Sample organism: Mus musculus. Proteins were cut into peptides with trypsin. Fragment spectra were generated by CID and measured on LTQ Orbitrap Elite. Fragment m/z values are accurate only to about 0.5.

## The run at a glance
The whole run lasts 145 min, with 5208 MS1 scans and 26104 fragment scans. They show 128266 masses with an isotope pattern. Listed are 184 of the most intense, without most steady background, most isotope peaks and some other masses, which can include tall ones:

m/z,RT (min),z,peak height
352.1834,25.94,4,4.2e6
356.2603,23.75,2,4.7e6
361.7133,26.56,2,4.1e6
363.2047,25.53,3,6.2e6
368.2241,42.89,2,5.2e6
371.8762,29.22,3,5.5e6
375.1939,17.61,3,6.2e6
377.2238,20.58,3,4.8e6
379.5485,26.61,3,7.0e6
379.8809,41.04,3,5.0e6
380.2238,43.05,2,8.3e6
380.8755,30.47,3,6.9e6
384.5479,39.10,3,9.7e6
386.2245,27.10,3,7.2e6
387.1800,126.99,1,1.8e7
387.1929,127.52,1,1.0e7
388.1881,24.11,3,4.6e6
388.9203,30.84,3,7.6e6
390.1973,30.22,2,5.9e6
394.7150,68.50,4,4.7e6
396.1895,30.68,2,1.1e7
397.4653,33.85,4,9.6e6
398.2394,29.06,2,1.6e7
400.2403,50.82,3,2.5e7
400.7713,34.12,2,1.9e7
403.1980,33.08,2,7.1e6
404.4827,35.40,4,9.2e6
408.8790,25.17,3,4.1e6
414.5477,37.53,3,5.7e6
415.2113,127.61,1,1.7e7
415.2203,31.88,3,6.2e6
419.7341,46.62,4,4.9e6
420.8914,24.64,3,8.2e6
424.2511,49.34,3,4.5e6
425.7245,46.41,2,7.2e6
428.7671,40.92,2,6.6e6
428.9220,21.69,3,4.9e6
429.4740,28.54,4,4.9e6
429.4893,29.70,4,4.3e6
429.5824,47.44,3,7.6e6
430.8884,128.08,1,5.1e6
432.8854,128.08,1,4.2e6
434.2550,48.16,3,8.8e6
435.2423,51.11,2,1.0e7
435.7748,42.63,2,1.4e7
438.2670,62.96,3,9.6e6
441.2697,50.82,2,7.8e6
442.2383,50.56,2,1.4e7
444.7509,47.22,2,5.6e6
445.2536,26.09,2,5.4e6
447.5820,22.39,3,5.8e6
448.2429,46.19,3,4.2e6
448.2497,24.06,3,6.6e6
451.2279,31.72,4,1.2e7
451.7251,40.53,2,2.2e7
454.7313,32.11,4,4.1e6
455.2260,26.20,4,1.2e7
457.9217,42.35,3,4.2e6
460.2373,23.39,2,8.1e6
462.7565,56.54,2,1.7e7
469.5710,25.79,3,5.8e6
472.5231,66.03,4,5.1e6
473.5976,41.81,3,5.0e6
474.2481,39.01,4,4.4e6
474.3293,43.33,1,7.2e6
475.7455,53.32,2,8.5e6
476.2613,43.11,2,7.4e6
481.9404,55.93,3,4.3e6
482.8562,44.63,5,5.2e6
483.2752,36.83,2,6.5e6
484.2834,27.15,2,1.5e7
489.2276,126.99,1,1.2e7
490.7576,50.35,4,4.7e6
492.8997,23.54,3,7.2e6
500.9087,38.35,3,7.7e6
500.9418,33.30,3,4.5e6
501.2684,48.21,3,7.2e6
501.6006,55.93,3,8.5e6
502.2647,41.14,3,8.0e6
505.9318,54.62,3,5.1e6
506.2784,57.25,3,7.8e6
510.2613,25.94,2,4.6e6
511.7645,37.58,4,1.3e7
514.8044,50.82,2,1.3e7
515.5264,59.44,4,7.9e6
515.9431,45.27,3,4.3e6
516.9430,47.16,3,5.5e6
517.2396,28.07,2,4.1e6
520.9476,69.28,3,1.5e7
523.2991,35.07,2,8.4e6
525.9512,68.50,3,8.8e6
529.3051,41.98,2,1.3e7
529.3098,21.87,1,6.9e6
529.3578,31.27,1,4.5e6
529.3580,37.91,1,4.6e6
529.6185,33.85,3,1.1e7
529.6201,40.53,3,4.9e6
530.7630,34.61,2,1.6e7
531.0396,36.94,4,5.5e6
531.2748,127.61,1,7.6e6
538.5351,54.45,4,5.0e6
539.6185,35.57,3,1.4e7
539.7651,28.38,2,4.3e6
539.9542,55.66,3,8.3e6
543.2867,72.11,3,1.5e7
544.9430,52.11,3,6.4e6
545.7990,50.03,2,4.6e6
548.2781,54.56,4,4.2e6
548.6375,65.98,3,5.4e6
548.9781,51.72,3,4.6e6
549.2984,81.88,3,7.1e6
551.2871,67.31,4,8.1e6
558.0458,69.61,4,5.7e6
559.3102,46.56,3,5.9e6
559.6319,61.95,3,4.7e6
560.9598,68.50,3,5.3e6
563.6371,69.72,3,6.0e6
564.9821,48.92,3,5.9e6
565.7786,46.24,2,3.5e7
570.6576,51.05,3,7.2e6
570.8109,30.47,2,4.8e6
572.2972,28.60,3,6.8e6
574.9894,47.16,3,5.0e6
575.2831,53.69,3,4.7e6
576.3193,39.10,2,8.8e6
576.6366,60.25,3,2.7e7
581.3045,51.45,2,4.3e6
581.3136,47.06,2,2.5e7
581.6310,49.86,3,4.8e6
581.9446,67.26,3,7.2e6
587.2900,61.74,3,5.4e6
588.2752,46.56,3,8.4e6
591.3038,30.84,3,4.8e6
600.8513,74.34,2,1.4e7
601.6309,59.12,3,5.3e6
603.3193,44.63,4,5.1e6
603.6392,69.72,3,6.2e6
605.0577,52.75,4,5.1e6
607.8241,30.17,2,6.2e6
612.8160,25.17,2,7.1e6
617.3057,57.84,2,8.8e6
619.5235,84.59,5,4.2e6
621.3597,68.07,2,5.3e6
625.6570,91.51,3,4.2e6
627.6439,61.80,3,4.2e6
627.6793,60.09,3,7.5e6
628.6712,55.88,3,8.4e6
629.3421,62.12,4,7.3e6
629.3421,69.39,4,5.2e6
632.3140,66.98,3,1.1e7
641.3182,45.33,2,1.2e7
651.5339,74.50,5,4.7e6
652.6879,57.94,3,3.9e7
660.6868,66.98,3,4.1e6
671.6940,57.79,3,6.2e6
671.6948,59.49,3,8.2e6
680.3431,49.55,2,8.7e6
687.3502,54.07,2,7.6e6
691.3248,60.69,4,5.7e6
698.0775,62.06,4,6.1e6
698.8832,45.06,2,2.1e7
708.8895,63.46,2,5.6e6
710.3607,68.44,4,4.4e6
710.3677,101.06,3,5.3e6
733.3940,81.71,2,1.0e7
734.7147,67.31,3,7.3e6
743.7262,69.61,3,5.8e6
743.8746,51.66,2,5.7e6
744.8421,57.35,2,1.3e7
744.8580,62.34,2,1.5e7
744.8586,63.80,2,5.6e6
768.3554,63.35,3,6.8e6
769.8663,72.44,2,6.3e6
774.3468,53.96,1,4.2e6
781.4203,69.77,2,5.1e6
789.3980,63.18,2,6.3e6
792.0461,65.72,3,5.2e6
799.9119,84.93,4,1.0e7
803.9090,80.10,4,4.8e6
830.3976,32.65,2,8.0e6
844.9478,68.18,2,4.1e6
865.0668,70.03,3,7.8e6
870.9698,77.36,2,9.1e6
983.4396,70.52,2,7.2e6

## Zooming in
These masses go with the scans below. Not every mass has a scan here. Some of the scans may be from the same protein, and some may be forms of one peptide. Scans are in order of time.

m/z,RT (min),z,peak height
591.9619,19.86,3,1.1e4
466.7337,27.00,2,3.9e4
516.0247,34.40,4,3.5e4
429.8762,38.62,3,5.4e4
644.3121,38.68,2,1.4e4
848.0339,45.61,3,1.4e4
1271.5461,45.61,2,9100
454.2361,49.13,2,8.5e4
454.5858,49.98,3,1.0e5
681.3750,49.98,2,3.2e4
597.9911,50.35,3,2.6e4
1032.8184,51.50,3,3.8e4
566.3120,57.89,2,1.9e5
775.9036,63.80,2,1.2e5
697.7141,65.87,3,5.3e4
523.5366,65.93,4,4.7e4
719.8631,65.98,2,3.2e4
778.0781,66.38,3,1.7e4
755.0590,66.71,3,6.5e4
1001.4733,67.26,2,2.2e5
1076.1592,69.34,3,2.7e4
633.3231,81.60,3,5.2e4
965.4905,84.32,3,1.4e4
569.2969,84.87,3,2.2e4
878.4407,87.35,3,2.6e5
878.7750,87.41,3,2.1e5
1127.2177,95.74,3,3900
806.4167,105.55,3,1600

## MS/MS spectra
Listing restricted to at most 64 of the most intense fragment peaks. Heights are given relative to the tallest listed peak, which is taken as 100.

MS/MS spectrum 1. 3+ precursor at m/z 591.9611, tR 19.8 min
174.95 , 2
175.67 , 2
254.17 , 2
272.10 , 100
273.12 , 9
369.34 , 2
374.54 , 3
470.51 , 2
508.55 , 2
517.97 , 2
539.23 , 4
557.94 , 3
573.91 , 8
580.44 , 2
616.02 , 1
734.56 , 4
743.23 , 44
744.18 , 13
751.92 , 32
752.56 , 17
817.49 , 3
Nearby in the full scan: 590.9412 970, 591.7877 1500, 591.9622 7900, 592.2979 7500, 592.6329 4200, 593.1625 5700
Assigned peaks:
174.95 → y1
817.49 → y8
539.23 → y10^2+
272.10 → y2 or b3
751.92 → y13^2+ or b14^2+
Best hit: EAALRREMSQGDASPR
Certainty: 0.90
Alternatives: none

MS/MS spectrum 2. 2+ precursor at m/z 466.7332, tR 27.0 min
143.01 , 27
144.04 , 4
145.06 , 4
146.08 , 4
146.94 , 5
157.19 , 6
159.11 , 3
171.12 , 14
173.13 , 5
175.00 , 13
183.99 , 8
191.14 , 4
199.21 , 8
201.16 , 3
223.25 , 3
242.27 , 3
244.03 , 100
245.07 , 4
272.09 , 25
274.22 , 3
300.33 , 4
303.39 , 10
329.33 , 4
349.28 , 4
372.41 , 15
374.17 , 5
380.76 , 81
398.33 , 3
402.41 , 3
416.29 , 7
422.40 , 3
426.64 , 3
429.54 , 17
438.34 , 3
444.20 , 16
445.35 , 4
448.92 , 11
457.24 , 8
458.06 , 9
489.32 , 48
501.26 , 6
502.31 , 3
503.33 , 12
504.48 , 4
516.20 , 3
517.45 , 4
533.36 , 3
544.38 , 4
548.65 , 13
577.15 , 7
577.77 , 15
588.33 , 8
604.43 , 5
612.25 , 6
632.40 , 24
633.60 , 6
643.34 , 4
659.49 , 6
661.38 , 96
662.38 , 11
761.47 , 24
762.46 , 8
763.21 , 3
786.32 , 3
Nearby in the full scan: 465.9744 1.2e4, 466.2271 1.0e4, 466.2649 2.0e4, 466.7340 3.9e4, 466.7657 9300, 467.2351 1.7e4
Assigned peaks:
303.39 → y2
489.32 → y3
604.43 → y4
661.38 → y5
380.76 → y6^2+
173.13 → b1
272.09 → b2
444.20 → b4
786.32 → b6
643.34 → y5-H2O
612.25 → b5-H2O
145.06 → a1
244.03 → a2
458.06 → precursor-H2O^2+
159.11 → imm(W)
445.35 → b4 iso1
662.38 → y5 iso1
Best hit: (+57.02)-DVGDWRK
Certainty: 0.80
Alternatives: D(+57.02)VGDWRK (0.10)
The peaks do not settle the modification site.

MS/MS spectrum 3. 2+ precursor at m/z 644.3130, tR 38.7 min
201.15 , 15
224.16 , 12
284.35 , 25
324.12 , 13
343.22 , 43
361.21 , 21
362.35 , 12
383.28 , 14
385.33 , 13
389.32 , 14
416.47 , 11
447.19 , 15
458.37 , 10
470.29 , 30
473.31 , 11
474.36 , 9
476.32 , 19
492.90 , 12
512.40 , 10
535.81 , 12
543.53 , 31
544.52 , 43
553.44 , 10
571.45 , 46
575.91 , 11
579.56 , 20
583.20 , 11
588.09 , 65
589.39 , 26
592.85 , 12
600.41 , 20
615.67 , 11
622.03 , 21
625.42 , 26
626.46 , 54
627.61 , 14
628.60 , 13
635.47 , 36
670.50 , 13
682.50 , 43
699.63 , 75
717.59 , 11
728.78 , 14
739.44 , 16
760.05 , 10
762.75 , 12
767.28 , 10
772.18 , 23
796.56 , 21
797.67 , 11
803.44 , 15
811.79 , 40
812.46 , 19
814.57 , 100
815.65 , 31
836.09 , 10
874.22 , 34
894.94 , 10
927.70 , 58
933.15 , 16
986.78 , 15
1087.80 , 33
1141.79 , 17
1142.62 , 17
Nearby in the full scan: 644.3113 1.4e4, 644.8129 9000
Assigned peaks:
284.35 → y2
470.29 → y3
571.45 → y4
699.63 → y5
814.57 → y6
927.70 → y7
1087.80 → y8
544.52 → y8^2+
588.09 → y9^2+
201.15 → b2
361.21 → b3
589.39 → b5
717.59 → b6
1141.79 → b9
553.44 → y4-H2O
796.56 → y6-H2O
343.22 → b3-H2O
635.47 → precursor-H2O^2+
797.67 → y6-H2O iso1
815.65 → y6 iso1
Best hit: ISC(+57.02)IDQTWHK
Certainty: 0.99
Alternatives: none

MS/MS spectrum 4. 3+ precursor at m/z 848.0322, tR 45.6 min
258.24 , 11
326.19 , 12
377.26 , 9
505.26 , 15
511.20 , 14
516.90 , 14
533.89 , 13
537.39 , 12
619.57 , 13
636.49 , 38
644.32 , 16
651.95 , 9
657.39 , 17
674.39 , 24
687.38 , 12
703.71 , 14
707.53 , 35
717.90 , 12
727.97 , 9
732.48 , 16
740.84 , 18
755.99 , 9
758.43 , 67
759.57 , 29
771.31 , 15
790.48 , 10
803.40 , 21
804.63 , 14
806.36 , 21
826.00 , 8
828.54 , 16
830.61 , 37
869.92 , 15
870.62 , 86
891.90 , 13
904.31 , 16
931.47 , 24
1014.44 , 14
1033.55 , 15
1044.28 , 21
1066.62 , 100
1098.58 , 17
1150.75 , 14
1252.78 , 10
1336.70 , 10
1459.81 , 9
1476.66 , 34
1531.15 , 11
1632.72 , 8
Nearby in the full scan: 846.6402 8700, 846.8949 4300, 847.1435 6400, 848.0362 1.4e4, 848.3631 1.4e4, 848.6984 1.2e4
Assigned peaks:
377.26 → y3
505.26 → y4
636.49 → y5
707.53 → y6
1066.62 → y9
533.89 → y9^2+
1252.78 → y11
806.36 → y15^2+
870.62 → y16^2+
1014.44 → y19^2+
674.39 → b7
803.40 → b8
931.47 → b9
703.71 → b14^2+
1476.66 → b15
657.39 → b7-NH3
Best hit: GQNTDSAEQSQGSDAPVYAMQDSR
Certainty: 0.90
Alternatives: none

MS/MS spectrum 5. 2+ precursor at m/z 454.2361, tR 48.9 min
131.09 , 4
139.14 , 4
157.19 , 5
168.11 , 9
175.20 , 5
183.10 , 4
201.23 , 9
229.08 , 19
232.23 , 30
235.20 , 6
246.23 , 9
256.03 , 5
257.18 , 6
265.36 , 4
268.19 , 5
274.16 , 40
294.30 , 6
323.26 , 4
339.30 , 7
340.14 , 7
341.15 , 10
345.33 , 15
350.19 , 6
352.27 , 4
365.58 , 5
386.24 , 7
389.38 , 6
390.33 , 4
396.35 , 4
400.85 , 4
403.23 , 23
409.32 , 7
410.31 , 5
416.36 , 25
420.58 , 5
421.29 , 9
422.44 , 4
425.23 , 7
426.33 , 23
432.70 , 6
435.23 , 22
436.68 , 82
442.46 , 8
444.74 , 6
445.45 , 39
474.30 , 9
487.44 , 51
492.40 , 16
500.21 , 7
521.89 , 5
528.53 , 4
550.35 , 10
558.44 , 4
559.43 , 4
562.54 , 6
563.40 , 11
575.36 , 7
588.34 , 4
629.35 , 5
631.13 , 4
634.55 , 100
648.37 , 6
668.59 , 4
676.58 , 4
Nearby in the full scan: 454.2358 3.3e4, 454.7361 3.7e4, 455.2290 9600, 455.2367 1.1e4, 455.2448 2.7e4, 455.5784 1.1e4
Assigned peaks:
175.20 → y1
232.23 → y2
345.33 → y3
416.36 → y4
487.44 → y5
634.55 → y6
274.16 → b2
421.29 → b3
492.40 → b4
563.40 → b5
676.58 → b6
157.19 → y1-H2O
403.23 → b3-H2O
474.30 → b4-H2O
246.23 → a2
445.45 → precursor-H2O^2+
Best hit: (+57.02)-DTFAALGR
Certainty: 0.45
Alternatives: D(+57.02)TFAALGR (0.25); something unlisted (0.30)
The peaks do not settle the modification site.

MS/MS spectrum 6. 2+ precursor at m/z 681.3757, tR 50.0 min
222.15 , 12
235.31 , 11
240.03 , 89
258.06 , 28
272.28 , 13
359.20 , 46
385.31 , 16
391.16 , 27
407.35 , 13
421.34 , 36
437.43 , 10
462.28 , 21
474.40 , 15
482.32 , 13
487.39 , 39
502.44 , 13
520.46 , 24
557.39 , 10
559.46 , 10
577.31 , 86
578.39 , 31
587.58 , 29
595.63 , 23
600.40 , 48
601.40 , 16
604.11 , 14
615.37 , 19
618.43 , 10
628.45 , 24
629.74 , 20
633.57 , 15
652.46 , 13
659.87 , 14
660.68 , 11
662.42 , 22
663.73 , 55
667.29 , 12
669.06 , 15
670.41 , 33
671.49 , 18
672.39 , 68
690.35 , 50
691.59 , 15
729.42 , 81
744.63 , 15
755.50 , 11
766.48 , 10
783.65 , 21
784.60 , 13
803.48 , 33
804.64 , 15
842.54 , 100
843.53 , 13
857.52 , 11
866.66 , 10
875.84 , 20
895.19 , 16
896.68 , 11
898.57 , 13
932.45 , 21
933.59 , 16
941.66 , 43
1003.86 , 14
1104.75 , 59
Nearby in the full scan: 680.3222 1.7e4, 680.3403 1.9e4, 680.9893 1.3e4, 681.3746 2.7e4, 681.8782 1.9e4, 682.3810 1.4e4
Assigned peaks:
272.28 → y2
359.20 → y3
487.39 → y4
600.40 → y5
729.42 → y6
842.54 → y7
941.66 → y8
1104.75 → y9
258.06 → b2
421.34 → b3
520.46 → b4
633.57 → b5
615.37 → b5-H2O
857.52 → b7-H2O
502.44 → b4-H2O or b8^2+
672.39 → precursor-H2O^2+
601.40 → y5 iso1
843.53 → y7 iso1
Best hit: EKYVLELQSPR
Certainty: 0.99
Alternatives: none

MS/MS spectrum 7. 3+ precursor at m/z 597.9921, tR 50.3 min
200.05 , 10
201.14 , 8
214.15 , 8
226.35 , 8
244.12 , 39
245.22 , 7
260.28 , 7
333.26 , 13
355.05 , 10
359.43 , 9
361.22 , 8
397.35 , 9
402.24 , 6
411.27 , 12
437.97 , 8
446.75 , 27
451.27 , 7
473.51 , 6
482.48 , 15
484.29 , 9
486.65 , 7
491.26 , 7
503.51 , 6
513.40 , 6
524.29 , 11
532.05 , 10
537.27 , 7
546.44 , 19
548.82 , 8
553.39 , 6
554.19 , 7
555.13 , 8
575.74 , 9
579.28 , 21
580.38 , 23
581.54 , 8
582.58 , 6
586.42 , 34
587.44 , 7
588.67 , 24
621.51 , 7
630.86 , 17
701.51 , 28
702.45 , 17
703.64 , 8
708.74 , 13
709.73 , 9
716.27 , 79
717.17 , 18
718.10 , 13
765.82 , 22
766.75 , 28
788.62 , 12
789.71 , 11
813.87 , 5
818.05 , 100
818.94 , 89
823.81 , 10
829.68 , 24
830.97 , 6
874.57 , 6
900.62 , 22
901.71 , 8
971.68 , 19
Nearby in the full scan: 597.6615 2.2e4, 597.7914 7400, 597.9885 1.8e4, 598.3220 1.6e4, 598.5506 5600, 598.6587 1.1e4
Assigned peaks:
260.28 → y2
359.43 → y3
701.51 → y6
829.68 → y7
900.62 → y8
971.68 → y9
486.65 → y9^2+
532.05 → y14^3+
579.28 → y16^3+
200.05 → b3
484.29 → b5
621.51 → b6
355.05 → b7^2+
411.27 → b8^2+
446.75 → b9^2+
482.48 → b10^2+
546.44 → b11^2+
874.57 → b9-H2O
437.97 → b9-H2O^2+
586.42 → y5 or y11^2+
823.81 → b16^2+ or y15-H2O^2+
702.45 → y6 iso1
901.71 → y8 iso1
Best hit: GAAHFHSLAAQDNLVLK
Certainty: 0.99
Alternatives: none

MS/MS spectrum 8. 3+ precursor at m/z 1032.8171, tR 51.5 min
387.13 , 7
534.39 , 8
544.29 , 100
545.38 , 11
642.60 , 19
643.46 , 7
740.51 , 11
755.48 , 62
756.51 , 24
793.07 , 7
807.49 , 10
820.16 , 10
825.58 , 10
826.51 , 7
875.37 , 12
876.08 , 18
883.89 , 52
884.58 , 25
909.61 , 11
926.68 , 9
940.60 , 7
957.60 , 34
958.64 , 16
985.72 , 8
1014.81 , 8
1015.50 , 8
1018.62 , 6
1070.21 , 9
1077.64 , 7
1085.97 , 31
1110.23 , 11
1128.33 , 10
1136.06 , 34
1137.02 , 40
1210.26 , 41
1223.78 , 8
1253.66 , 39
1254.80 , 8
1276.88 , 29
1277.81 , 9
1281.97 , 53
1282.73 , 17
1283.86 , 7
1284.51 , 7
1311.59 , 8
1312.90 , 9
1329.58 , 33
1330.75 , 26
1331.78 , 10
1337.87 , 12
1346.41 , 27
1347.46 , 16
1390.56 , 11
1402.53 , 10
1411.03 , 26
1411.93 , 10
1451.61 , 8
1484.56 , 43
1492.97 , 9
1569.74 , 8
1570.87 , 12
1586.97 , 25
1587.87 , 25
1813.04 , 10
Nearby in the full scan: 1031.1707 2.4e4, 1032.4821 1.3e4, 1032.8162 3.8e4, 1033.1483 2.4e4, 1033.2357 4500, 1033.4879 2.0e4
Assigned peaks:
544.29 → y5
957.60 → y10
642.60 → y13^2+
755.48 → y15^2+
820.16 → y16^2+
884.58 → y17^2+
985.72 → y19^2+
1085.97 → y21^2+
1137.02 → y22^2+
1210.26 → y23^2+
1253.66 → y24^2+
1281.97 → y25^2+
1411.03 → y27^2+
1484.56 → y28^2+
534.39 → b4
825.58 → b7
926.68 → b8
1329.58 → b12
1390.56 → b26^2+
940.60 → y10-NH3
1337.87 → y26-H2O^2+
1311.59 → b12-H2O
1569.74 → b14-H2O
1110.23 → b20-H2O^2+
807.49 → b7-H2O or y23^3+
545.38 → y5 iso1
826.51 → b7 iso1
958.64 → y10 iso1
1330.75 → b12 iso1
Best hit: KFEEGSFTNSSDQ(+0.98)EPEGLRPSGGDVQAAR
Certainty: 0.60
Alternatives: KFEEGSFTN(+0.98)SSDQEPEGLRPSGGDVQAAR (0.10); KFEEGSFTNSSDQEPEGLRPSGGDVQ(+0.98)AAR (0.10); something unlisted (0.20)
The peaks do not settle the modification site.

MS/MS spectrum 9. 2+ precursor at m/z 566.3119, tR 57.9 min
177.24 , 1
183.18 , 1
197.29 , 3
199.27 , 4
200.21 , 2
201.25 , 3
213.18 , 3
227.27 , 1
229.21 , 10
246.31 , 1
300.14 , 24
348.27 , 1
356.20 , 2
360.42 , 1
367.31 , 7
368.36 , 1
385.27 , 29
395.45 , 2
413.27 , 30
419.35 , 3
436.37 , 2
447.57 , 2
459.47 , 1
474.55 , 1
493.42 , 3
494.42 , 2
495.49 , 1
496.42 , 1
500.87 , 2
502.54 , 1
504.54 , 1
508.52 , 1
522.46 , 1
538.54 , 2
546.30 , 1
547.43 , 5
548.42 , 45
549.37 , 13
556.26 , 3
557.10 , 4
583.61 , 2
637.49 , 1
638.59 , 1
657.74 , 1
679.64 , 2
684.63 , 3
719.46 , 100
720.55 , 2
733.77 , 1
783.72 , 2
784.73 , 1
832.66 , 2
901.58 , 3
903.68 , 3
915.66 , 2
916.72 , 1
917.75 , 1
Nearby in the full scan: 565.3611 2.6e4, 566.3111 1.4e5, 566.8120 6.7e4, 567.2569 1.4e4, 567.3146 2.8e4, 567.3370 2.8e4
Assigned peaks:
719.46 → y6
903.68 → y8
229.21 → b2
300.14 → b3
413.27 → b4
500.87 → y9-H2O^2+
201.25 → a2
385.27 → a4
720.55 → y6 iso1
Best hit: LDAIPFQTAR
Certainty: 0.95
Alternatives: none

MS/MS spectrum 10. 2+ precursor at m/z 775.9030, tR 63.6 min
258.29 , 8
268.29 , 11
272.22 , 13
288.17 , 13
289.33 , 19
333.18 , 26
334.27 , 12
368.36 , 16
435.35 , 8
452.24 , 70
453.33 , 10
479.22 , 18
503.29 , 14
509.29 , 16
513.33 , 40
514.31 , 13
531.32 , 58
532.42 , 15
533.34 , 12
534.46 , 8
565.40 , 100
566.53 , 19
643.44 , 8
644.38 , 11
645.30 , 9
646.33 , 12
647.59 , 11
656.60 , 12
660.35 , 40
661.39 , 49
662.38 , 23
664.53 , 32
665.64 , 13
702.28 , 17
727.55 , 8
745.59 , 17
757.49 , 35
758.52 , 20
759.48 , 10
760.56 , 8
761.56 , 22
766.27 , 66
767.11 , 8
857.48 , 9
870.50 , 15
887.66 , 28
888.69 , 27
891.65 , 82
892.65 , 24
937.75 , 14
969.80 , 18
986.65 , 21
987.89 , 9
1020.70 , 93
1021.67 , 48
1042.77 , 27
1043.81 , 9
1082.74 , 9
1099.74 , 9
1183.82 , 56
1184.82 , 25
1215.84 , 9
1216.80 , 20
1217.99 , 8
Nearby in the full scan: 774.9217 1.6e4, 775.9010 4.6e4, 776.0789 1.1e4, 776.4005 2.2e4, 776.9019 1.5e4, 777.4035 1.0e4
Assigned peaks:
289.33 → y2
452.24 → y3
565.40 → y4
664.53 → y5
891.65 → y7
1020.70 → y8
1183.82 → y9
656.60 → y10^2+
368.36 → b3
531.32 → b4
660.35 → b5
887.66 → b7
986.65 → b8
1099.74 → b9
435.35 → y3-NH3
761.56 → y6-NH3
513.33 → b4-H2O
643.44 → b5-NH3
870.50 → b7-NH3
1082.74 → b9-NH3
647.59 → y5-NH3 or y10-H2O^2+
453.33 → y3 iso1
532.42 → b4 iso1
566.53 → y4 iso1
665.64 → y5 iso1
892.65 → y7 iso1
1021.67 → y8 iso1
1184.82 → y9 iso1
Best hit: (-17.03)-QQKYEINVLYNR
Certainty: 0.99
Alternatives: none

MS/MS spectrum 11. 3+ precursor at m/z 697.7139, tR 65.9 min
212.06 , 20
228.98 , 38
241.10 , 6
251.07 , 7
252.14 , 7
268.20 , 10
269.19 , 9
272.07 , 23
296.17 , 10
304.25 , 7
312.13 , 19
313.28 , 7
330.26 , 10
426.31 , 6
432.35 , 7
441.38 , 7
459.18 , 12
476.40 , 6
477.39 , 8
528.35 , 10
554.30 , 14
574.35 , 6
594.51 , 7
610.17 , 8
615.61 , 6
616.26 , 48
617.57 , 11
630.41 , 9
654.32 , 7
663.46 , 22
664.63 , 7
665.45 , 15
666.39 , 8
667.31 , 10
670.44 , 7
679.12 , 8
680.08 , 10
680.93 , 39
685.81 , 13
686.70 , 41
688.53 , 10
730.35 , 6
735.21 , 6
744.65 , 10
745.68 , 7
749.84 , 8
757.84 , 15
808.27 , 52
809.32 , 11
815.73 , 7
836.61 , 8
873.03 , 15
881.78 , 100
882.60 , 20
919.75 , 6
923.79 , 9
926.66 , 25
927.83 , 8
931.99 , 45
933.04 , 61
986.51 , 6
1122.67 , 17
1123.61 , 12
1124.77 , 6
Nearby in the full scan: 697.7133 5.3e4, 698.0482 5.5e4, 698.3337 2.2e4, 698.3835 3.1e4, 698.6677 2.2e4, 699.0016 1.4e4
Assigned peaks:
926.66 → y8
757.84 → y13^2+
808.27 → y14^2+
881.78 → y15^2+
931.99 → y16^2+
228.98 → b2
330.26 → b3
477.39 → b4
665.45 → b6
688.53 → b12^2+
212.06 → b2-NH3
312.13 → b3-H2O
459.18 → b4-H2O
666.39 → b6 iso1
927.83 → y8 iso1
Best hit: NNTFTSVYHTPLNLTLKK
Certainty: 0.99
Alternatives: none

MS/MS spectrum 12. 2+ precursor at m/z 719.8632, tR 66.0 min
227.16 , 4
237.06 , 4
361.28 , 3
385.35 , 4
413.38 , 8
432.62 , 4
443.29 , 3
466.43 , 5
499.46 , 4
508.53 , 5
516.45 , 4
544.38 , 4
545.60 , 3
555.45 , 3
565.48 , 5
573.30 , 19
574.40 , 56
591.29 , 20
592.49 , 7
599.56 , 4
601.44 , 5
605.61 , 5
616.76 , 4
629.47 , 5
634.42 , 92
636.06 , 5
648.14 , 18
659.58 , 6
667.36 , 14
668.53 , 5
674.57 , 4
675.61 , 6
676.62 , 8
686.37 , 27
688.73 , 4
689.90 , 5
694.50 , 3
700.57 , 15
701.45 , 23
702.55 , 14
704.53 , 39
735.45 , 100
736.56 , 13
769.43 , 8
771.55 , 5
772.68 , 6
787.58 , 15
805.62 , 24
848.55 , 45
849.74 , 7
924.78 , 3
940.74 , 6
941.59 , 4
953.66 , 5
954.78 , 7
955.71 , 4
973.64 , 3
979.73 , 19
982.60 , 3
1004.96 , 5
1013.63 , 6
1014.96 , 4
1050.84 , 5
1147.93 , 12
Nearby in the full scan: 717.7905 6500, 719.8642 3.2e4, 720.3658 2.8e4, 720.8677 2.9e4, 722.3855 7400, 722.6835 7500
Assigned peaks:
466.43 → y3
634.42 → y5
735.45 → y6
848.55 → y7
979.73 → y8
1147.93 → y10
574.40 → y10^2+
648.14 → y11^2+
591.29 → b6
704.53 → b7
805.62 → b8
973.64 → b10
573.30 → b6-H2O
686.37 → b7-H2O
787.58 → b8-H2O
361.28 → a4
592.49 → b6 iso1
736.56 → y6 iso1
849.74 → y7 iso1
Best hit: GSFPAMITPAYQR
Certainty: 0.99
Alternatives: none

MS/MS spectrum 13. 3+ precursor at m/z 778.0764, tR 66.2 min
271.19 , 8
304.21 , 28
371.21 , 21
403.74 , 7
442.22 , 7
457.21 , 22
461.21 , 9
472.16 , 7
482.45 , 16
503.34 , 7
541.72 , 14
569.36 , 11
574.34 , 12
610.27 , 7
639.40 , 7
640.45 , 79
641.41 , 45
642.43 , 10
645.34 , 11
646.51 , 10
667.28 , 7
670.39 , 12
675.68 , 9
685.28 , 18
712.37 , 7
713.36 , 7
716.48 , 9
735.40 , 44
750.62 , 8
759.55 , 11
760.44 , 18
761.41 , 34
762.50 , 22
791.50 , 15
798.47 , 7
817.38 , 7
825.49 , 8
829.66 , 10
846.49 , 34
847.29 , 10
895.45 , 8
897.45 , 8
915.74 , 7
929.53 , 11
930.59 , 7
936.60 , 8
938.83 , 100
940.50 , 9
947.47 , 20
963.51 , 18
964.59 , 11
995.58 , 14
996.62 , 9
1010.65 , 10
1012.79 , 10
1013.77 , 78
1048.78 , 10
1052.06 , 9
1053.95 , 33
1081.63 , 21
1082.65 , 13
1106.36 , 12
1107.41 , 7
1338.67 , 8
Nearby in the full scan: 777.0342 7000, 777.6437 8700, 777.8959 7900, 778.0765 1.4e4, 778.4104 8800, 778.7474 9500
Assigned peaks:
461.21 → y5
574.34 → y6
645.34 → y7
716.48 → y8
829.66 → y9
685.28 → y14^2+
846.49 → y17^2+
938.83 → y19^2+
1053.95 → y21^2+
457.21 → b4
963.51 → b9
482.45 → b9^2+
936.60 → b18^2+
271.19 → y3-H2O
940.50 → y10-NH3
929.53 → y19-H2O^2+
817.38 → b8-H2O
1013.77 → b20-H2O^2+
964.59 → b9 iso1
Best hit: ILDDPSPPQPGEEKLAALTAGGR
Certainty: 0.90
Alternatives: none

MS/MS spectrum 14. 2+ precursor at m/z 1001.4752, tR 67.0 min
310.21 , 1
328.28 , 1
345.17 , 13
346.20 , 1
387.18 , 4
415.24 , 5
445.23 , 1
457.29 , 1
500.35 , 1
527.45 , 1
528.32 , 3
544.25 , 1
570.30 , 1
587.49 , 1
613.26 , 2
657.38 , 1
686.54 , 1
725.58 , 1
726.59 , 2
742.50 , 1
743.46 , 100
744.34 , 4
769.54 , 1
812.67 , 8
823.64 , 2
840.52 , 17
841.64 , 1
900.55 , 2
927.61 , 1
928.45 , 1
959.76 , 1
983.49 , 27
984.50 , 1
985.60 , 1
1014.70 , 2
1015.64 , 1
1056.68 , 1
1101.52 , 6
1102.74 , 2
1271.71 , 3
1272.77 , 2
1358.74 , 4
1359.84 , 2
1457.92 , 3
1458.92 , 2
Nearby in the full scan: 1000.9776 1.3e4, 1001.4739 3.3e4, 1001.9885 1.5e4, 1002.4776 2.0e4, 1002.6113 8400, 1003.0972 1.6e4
Assigned peaks:
613.26 → y4
1101.52 → y9
1271.71 → y11
1358.74 → y12
1457.92 → y13
900.55 → b9
1272.77 → y11 iso1
1359.84 → y12 iso1
1458.92 → y13 iso1
Best hit: VC(+57.02)NAVVSGLSSGQEYQFR at M+1
Certainty: 0.20
Alternatives: VC(+57.02)NAVVSGLSSGQ(+0.98)EYQFR (0.15); something unlisted (0.65)

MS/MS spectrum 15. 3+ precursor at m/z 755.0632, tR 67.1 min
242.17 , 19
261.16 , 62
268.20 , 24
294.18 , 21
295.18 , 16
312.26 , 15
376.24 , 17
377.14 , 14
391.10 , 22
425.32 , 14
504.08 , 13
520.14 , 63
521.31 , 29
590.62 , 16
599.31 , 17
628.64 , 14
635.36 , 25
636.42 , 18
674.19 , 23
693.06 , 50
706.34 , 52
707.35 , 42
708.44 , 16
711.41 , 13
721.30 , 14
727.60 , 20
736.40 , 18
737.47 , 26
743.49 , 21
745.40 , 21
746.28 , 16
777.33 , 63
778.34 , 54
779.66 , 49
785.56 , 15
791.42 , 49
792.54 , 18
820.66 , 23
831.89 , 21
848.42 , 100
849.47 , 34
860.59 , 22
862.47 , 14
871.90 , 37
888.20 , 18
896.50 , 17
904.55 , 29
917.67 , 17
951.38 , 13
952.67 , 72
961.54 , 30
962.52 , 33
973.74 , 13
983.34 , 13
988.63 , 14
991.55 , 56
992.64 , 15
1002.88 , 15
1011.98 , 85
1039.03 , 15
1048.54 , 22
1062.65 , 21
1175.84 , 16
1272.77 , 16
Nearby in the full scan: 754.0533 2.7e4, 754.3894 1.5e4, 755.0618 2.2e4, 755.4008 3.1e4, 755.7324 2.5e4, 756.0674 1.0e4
Assigned peaks: no ion series assigned
Best hit: not identified

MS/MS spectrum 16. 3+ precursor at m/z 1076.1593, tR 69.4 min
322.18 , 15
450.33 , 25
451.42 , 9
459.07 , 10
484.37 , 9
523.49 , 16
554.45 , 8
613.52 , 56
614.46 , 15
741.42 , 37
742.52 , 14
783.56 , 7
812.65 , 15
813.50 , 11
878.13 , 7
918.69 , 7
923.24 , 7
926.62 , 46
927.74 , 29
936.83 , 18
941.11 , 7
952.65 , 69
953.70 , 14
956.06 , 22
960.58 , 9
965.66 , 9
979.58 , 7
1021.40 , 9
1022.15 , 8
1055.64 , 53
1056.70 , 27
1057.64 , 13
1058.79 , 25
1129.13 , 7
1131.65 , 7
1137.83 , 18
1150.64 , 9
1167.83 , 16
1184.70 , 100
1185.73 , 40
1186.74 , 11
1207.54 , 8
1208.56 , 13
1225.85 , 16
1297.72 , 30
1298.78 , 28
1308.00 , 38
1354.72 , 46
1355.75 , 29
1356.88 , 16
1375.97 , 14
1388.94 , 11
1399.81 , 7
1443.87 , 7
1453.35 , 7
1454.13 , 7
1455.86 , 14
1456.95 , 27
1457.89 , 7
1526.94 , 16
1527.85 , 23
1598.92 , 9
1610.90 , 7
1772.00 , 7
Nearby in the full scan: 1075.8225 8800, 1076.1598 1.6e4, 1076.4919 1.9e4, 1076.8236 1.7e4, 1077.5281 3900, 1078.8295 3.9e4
Assigned peaks:
322.18 → y2
450.33 → y3
613.52 → y4
741.42 → y5
812.65 → y6
926.62 → y7
1055.64 → y8
1184.70 → y9
1297.72 → y10
1354.72 → y11
1455.86 → y12
1526.94 → y13
960.58 → y16^2+
1137.83 → y19^2+
952.65 → b8
1598.92 → b13
936.83 → b16^2+
1150.64 → b20^2+
1207.54 → b21^2+
1388.94 → b24^2+
1610.90 → y14-NH3
956.06 → b17-H2O^2+
1443.87 → b25-H2O^2+
451.42 → y3 iso1
614.46 → y4 iso1
742.52 → y5 iso1
927.74 → y7 iso1
953.70 → b8 iso1
1056.70 → y8 iso1
1185.73 → y9 iso1
1298.78 → y10 iso1
1355.75 → y11 iso1
Best hit: C(+57.02)NTTPHQIPQEEYTATGLEENAQYQFR at M+1
Certainty: 0.85
Alternatives: something unlisted (0.15)

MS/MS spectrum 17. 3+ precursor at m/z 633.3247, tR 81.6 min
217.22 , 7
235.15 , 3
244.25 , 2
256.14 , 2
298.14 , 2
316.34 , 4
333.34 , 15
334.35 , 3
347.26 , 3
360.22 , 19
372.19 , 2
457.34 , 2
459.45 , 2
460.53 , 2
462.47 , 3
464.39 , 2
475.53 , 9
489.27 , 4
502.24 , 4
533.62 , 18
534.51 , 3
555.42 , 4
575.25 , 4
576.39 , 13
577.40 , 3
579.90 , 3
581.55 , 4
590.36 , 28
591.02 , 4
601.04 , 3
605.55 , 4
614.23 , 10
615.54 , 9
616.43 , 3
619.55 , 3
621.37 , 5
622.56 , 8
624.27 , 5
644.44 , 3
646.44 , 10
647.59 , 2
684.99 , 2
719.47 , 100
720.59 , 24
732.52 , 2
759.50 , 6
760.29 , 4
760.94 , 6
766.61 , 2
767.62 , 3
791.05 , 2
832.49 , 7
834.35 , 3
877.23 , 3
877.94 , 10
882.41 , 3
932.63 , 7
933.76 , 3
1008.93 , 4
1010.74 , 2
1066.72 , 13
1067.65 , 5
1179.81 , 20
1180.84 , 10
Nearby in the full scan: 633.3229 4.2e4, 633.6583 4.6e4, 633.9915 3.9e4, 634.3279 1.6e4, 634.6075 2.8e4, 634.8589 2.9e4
Relative to scan 9, this peptide measures about 766.34 Da heavier. Shared peaks include that scan's y6. Shifted by that mass: scan 9's b3 to 1066.72 (b10 here), b4 to 1179.81 (b11 here).
Assigned peaks:
347.26 → y3
475.53 → y4
622.56 → y5
719.47 → y6
464.39 → b5
1066.72 → b10
1179.81 → b11
590.36 → b11^2+
605.55 → y5-NH3
720.59 → y6 iso1
1067.65 → b10 iso1
1180.84 → b11 iso1
Best hit: AGGYDFRLDAIPFQTAR
Certainty: 0.99
Alternatives: none

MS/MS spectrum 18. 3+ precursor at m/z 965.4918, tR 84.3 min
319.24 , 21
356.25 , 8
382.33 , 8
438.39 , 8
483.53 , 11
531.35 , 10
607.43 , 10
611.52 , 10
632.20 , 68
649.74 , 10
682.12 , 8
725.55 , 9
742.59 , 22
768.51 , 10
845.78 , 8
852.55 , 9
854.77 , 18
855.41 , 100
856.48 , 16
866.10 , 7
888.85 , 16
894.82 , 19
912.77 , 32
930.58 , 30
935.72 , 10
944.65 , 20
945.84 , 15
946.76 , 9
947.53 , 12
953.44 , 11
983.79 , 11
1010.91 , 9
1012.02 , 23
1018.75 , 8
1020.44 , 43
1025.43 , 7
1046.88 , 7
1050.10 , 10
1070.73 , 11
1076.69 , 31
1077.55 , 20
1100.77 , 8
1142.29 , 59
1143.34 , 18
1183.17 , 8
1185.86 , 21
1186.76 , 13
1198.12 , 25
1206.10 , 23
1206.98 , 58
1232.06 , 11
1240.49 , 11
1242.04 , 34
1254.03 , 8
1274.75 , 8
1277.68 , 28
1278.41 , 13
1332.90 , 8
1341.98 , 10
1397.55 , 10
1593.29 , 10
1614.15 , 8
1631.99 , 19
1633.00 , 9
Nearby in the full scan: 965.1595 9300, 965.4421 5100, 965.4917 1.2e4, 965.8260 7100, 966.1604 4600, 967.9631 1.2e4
Assigned peaks:
319.24 → y3
632.20 → y11^2+
855.41 → y15^2+
912.77 → y16^2+
1020.44 → y18^2+
1076.69 → y19^2+
1142.29 → y20^2+
1206.10 → y21^2+
1242.04 → y22^2+
894.82 → y24^3+
483.53 → b5
611.52 → b6
742.59 → b7
983.79 → b9
1070.73 → b10
1185.86 → b11
1631.99 → b15
1186.76 → b11 iso1
1633.00 → b15 iso1
Best hit: LVQAAQMLQSDPYSVPARDYLIDGSR at M+1
Certainty: 0.80
Alternatives: LVQAAQMLQ(+0.98)SDPYSVPARDYLIDGSR (0.05); something unlisted (0.15)

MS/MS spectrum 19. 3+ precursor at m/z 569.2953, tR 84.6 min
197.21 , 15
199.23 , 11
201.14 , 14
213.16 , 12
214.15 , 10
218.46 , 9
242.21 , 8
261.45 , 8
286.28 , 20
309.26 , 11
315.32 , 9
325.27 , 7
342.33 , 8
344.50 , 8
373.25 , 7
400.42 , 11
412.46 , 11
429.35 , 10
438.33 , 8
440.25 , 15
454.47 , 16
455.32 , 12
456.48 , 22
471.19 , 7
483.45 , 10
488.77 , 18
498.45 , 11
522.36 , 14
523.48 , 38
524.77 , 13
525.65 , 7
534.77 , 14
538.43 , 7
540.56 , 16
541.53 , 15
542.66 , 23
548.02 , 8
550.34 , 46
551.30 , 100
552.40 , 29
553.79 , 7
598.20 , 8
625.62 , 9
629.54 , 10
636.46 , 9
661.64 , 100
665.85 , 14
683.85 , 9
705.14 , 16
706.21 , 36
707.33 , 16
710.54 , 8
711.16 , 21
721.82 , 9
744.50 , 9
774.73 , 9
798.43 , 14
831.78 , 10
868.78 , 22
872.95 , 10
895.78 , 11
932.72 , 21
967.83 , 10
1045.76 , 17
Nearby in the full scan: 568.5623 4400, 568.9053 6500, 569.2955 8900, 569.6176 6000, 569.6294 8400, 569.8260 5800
Assigned peaks:
218.46 → y3^2+
661.64 → y5
774.73 → y6
831.78 → y7
429.35 → b3
438.33 → b7^2+
932.72 → b8
636.46 → b11^2+
412.46 → b3-NH3
744.50 → b6-H2O
523.48 → y9^2+ or b9^2+
1045.76 → b9 or y9
Best hit: HQYTMTLGLPEFIR
Certainty: 0.80
Alternatives: something unlisted (0.20)

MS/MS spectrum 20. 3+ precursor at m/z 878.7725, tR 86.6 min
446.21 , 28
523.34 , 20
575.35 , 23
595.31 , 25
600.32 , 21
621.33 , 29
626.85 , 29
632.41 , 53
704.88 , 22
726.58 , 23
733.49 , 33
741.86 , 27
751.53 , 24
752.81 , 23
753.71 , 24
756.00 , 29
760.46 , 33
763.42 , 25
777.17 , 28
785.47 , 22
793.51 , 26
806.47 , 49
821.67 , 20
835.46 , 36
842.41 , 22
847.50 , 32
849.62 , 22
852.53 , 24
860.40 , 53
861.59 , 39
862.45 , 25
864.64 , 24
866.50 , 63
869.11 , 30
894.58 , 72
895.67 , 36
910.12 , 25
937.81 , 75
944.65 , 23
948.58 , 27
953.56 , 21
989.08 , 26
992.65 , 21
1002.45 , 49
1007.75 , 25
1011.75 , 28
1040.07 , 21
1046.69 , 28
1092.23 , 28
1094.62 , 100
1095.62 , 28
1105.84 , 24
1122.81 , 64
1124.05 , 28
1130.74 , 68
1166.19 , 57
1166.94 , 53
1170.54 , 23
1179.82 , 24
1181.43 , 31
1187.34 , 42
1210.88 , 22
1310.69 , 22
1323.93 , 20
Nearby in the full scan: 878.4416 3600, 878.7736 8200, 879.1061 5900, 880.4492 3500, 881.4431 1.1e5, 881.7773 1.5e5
Assigned peaks:
793.51 → y6
894.58 → y7
1007.75 → y8
1122.81 → y9
1323.93 → y12
937.81 → y17^2+
1002.45 → y18^2+
1130.74 → y20^2+
1187.34 → y21^2+
446.21 → b4
632.41 → b5
760.46 → b6
1166.19 → b21^2+
895.67 → y7 iso1
Best hit: C(+57.02)TLAWKPPLQ(+0.98)DGGSDITNYIVER
Certainty: 0.45
Alternatives: C(+57.02)TLAWKPPLQDGGSDITNYIVER at M+1 (0.40); C(+57.02)TLAWKPPLQDGGSDITN(+0.98)YIVER (0.05)

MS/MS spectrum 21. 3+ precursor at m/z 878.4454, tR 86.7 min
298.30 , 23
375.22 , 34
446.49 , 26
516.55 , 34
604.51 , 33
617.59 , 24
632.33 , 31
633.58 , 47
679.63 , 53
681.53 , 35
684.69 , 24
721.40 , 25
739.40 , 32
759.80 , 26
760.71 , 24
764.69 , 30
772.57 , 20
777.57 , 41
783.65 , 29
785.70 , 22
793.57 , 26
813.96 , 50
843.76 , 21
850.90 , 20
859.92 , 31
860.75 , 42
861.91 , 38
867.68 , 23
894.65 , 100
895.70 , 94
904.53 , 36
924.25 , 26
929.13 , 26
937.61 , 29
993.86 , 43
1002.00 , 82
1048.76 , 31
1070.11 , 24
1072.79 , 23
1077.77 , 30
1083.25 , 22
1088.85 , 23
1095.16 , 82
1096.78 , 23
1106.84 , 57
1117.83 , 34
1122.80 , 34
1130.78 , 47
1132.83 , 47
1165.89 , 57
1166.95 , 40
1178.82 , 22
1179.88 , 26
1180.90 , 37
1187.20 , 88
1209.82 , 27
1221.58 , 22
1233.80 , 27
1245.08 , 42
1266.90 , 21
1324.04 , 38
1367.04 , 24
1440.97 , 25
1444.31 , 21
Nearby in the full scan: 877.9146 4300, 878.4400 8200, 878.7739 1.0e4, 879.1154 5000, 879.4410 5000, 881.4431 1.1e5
Assigned peaks:
516.55 → y4
679.63 → y5
793.57 → y6
894.65 → y7
1122.80 → y9
1209.82 → y10
1266.90 → y11
1324.04 → y12
1002.00 → y18^2+
375.22 → b3
446.49 → b4
632.33 → b5
684.69 → b12^2+
813.96 → b15^2+
1165.89 → b21^2+
1178.82 → b10-NH3
937.61 → y17^2+ or b8-NH3
Best hit: C(+57.02)TLAWKPPLQDGGSDITNYIVER
Certainty: 0.90
Alternatives: none

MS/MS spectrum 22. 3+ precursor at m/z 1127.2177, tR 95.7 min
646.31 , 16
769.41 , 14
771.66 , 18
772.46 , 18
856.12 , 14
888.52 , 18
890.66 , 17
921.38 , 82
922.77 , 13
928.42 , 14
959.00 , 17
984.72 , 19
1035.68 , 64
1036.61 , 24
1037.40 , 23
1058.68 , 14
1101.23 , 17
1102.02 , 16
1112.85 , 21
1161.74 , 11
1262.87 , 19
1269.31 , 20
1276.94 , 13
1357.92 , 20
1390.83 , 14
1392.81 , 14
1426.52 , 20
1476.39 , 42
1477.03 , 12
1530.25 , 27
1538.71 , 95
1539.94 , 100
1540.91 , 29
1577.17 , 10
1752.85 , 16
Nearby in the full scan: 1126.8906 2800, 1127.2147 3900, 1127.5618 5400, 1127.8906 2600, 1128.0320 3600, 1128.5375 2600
Assigned peaks:
771.66 → y6
1035.68 → y8
1392.81 → y11
921.38 → y15^2+
1269.31 → y21^2+
1476.39 → y25^2+
984.72 → y25^3+
1577.17 → y27^2+
1276.94 → b12
1538.71 → b14 or b27^2+
1036.61 → y8 iso1
Best hit: ILSDPSDDTKGFFDPNTHEN(+0.98)LTYLQLLER
Certainty: 0.30
Alternatives: ILSDPSDDTKGFFDPN(+0.98)THENLTYLQLLER (0.25); ILSDPSDDTKGFFDPNTHENLTYLQ(+0.98)LLER (0.25); something unlisted (0.20)
The peaks do not settle the modification site.

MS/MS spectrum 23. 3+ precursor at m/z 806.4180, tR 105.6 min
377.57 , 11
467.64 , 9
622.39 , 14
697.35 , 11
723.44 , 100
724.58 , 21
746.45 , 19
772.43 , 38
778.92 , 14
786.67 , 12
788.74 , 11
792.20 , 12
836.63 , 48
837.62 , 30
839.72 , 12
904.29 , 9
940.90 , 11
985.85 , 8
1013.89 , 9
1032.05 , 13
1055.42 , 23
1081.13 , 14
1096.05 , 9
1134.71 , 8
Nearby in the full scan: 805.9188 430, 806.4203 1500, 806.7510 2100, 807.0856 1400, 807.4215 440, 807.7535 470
Assigned peaks: no ion series assigned
Best hit: no reliable match

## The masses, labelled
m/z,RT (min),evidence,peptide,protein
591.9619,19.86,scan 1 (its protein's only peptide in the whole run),EAALRREMSQGDASPR,Hivep2 (rests on one peptide)
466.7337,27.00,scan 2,(+57.02)-DVGDWRK (site uncertain),Tnni2
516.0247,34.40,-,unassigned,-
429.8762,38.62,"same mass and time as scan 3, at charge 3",ISC(+57.02)IDQTWHK,Nrap
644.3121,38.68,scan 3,ISC(+57.02)IDQTWHK,Nrap
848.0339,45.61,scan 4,GQNTDSAEQSQGSDAPVYAMQDSR,Xirp1
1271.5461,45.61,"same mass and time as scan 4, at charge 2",GQNTDSAEQSQGSDAPVYAMQDSR,Xirp1
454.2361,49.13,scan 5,(+57.02)-DTFAALGR (only a guess),"Myl2 (or a close relative), if the peptide is right"
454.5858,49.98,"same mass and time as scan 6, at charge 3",EKYVLELQSPR,Pdlim7
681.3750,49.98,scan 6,EKYVLELQSPR,Pdlim7
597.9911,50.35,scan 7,GAAHFHSLAAQDNLVLK,Nrap
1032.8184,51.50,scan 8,KFEEGSFTNSSDQ(+0.98)EPEGLRPSGGDVQAAR (site uncertain),Xirp1
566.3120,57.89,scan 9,LDAIPFQTAR,Nrap
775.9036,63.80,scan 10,(-17.03)-QQKYEINVLYNR,Tnnt1
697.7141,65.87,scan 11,NNTFTSVYHTPLNLTLKK,Nrap
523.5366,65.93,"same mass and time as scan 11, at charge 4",NNTFTSVYHTPLNLTLKK,Nrap
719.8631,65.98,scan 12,GSFPAMITPAYQR,Nrap
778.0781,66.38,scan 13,ILDDPSPPQPGEEKLAALTAGGR,Cpt1b
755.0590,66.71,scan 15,unassigned,-
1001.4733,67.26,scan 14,VC(+57.02)NAVVSGLSSGQEYQFR at M+1 (only a guess),"Ttn, if the peptide is right"
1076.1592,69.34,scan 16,C(+57.02)NTTPHQIPQEEYTATGLEENAQYQFR at M+1,Ttn
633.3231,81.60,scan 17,AGGYDFRLDAIPFQTAR,Nrap
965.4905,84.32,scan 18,LVQAAQMLQSDPYSVPARDYLIDGSR at M+1 (modification uncertain),Vcl
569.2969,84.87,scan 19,HQYTMTLGLPEFIR (uncertain),"Nrap, if the peptide is right"
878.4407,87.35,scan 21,C(+57.02)TLAWKPPLQDGGSDITNYIVER,Ttn
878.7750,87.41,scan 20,C(+57.02)TLAWKPPLQ(+0.98)DGGSDITNYIVER (modification uncertain),Ttn
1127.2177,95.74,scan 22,ILSDPSDDTKGFFDPNTHEN(+0.98)LTYLQLLER (only a guess),"Plec (or a close relative), if the peptide is right"
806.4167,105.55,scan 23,unassigned,-

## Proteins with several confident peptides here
- Scans 3, 7, 9, 11, 12 and 17: 6 peptides of Nebulin-related-anchoring protein (Nrap, Q80XB4). These scans cover residues 19-28, 61-78, 166-178, 340-356 and 1521-1537 of its 1728 residues. Scan 19 may belong here too.
- Scans 4 and 8: 2 peptides of Xin actin-binding repeat-containing protein 1 (Xirp1, O70373). These scans cover residues 129-157 and 471-494 of its 1129 residues.
- Scans 16, 20 and 21: 2 peptides of Titin (Ttn, A2ASS6). These scans cover residues 21028-21054 and 24443-24465 of its 35213 residues. Scan 14 may belong here too.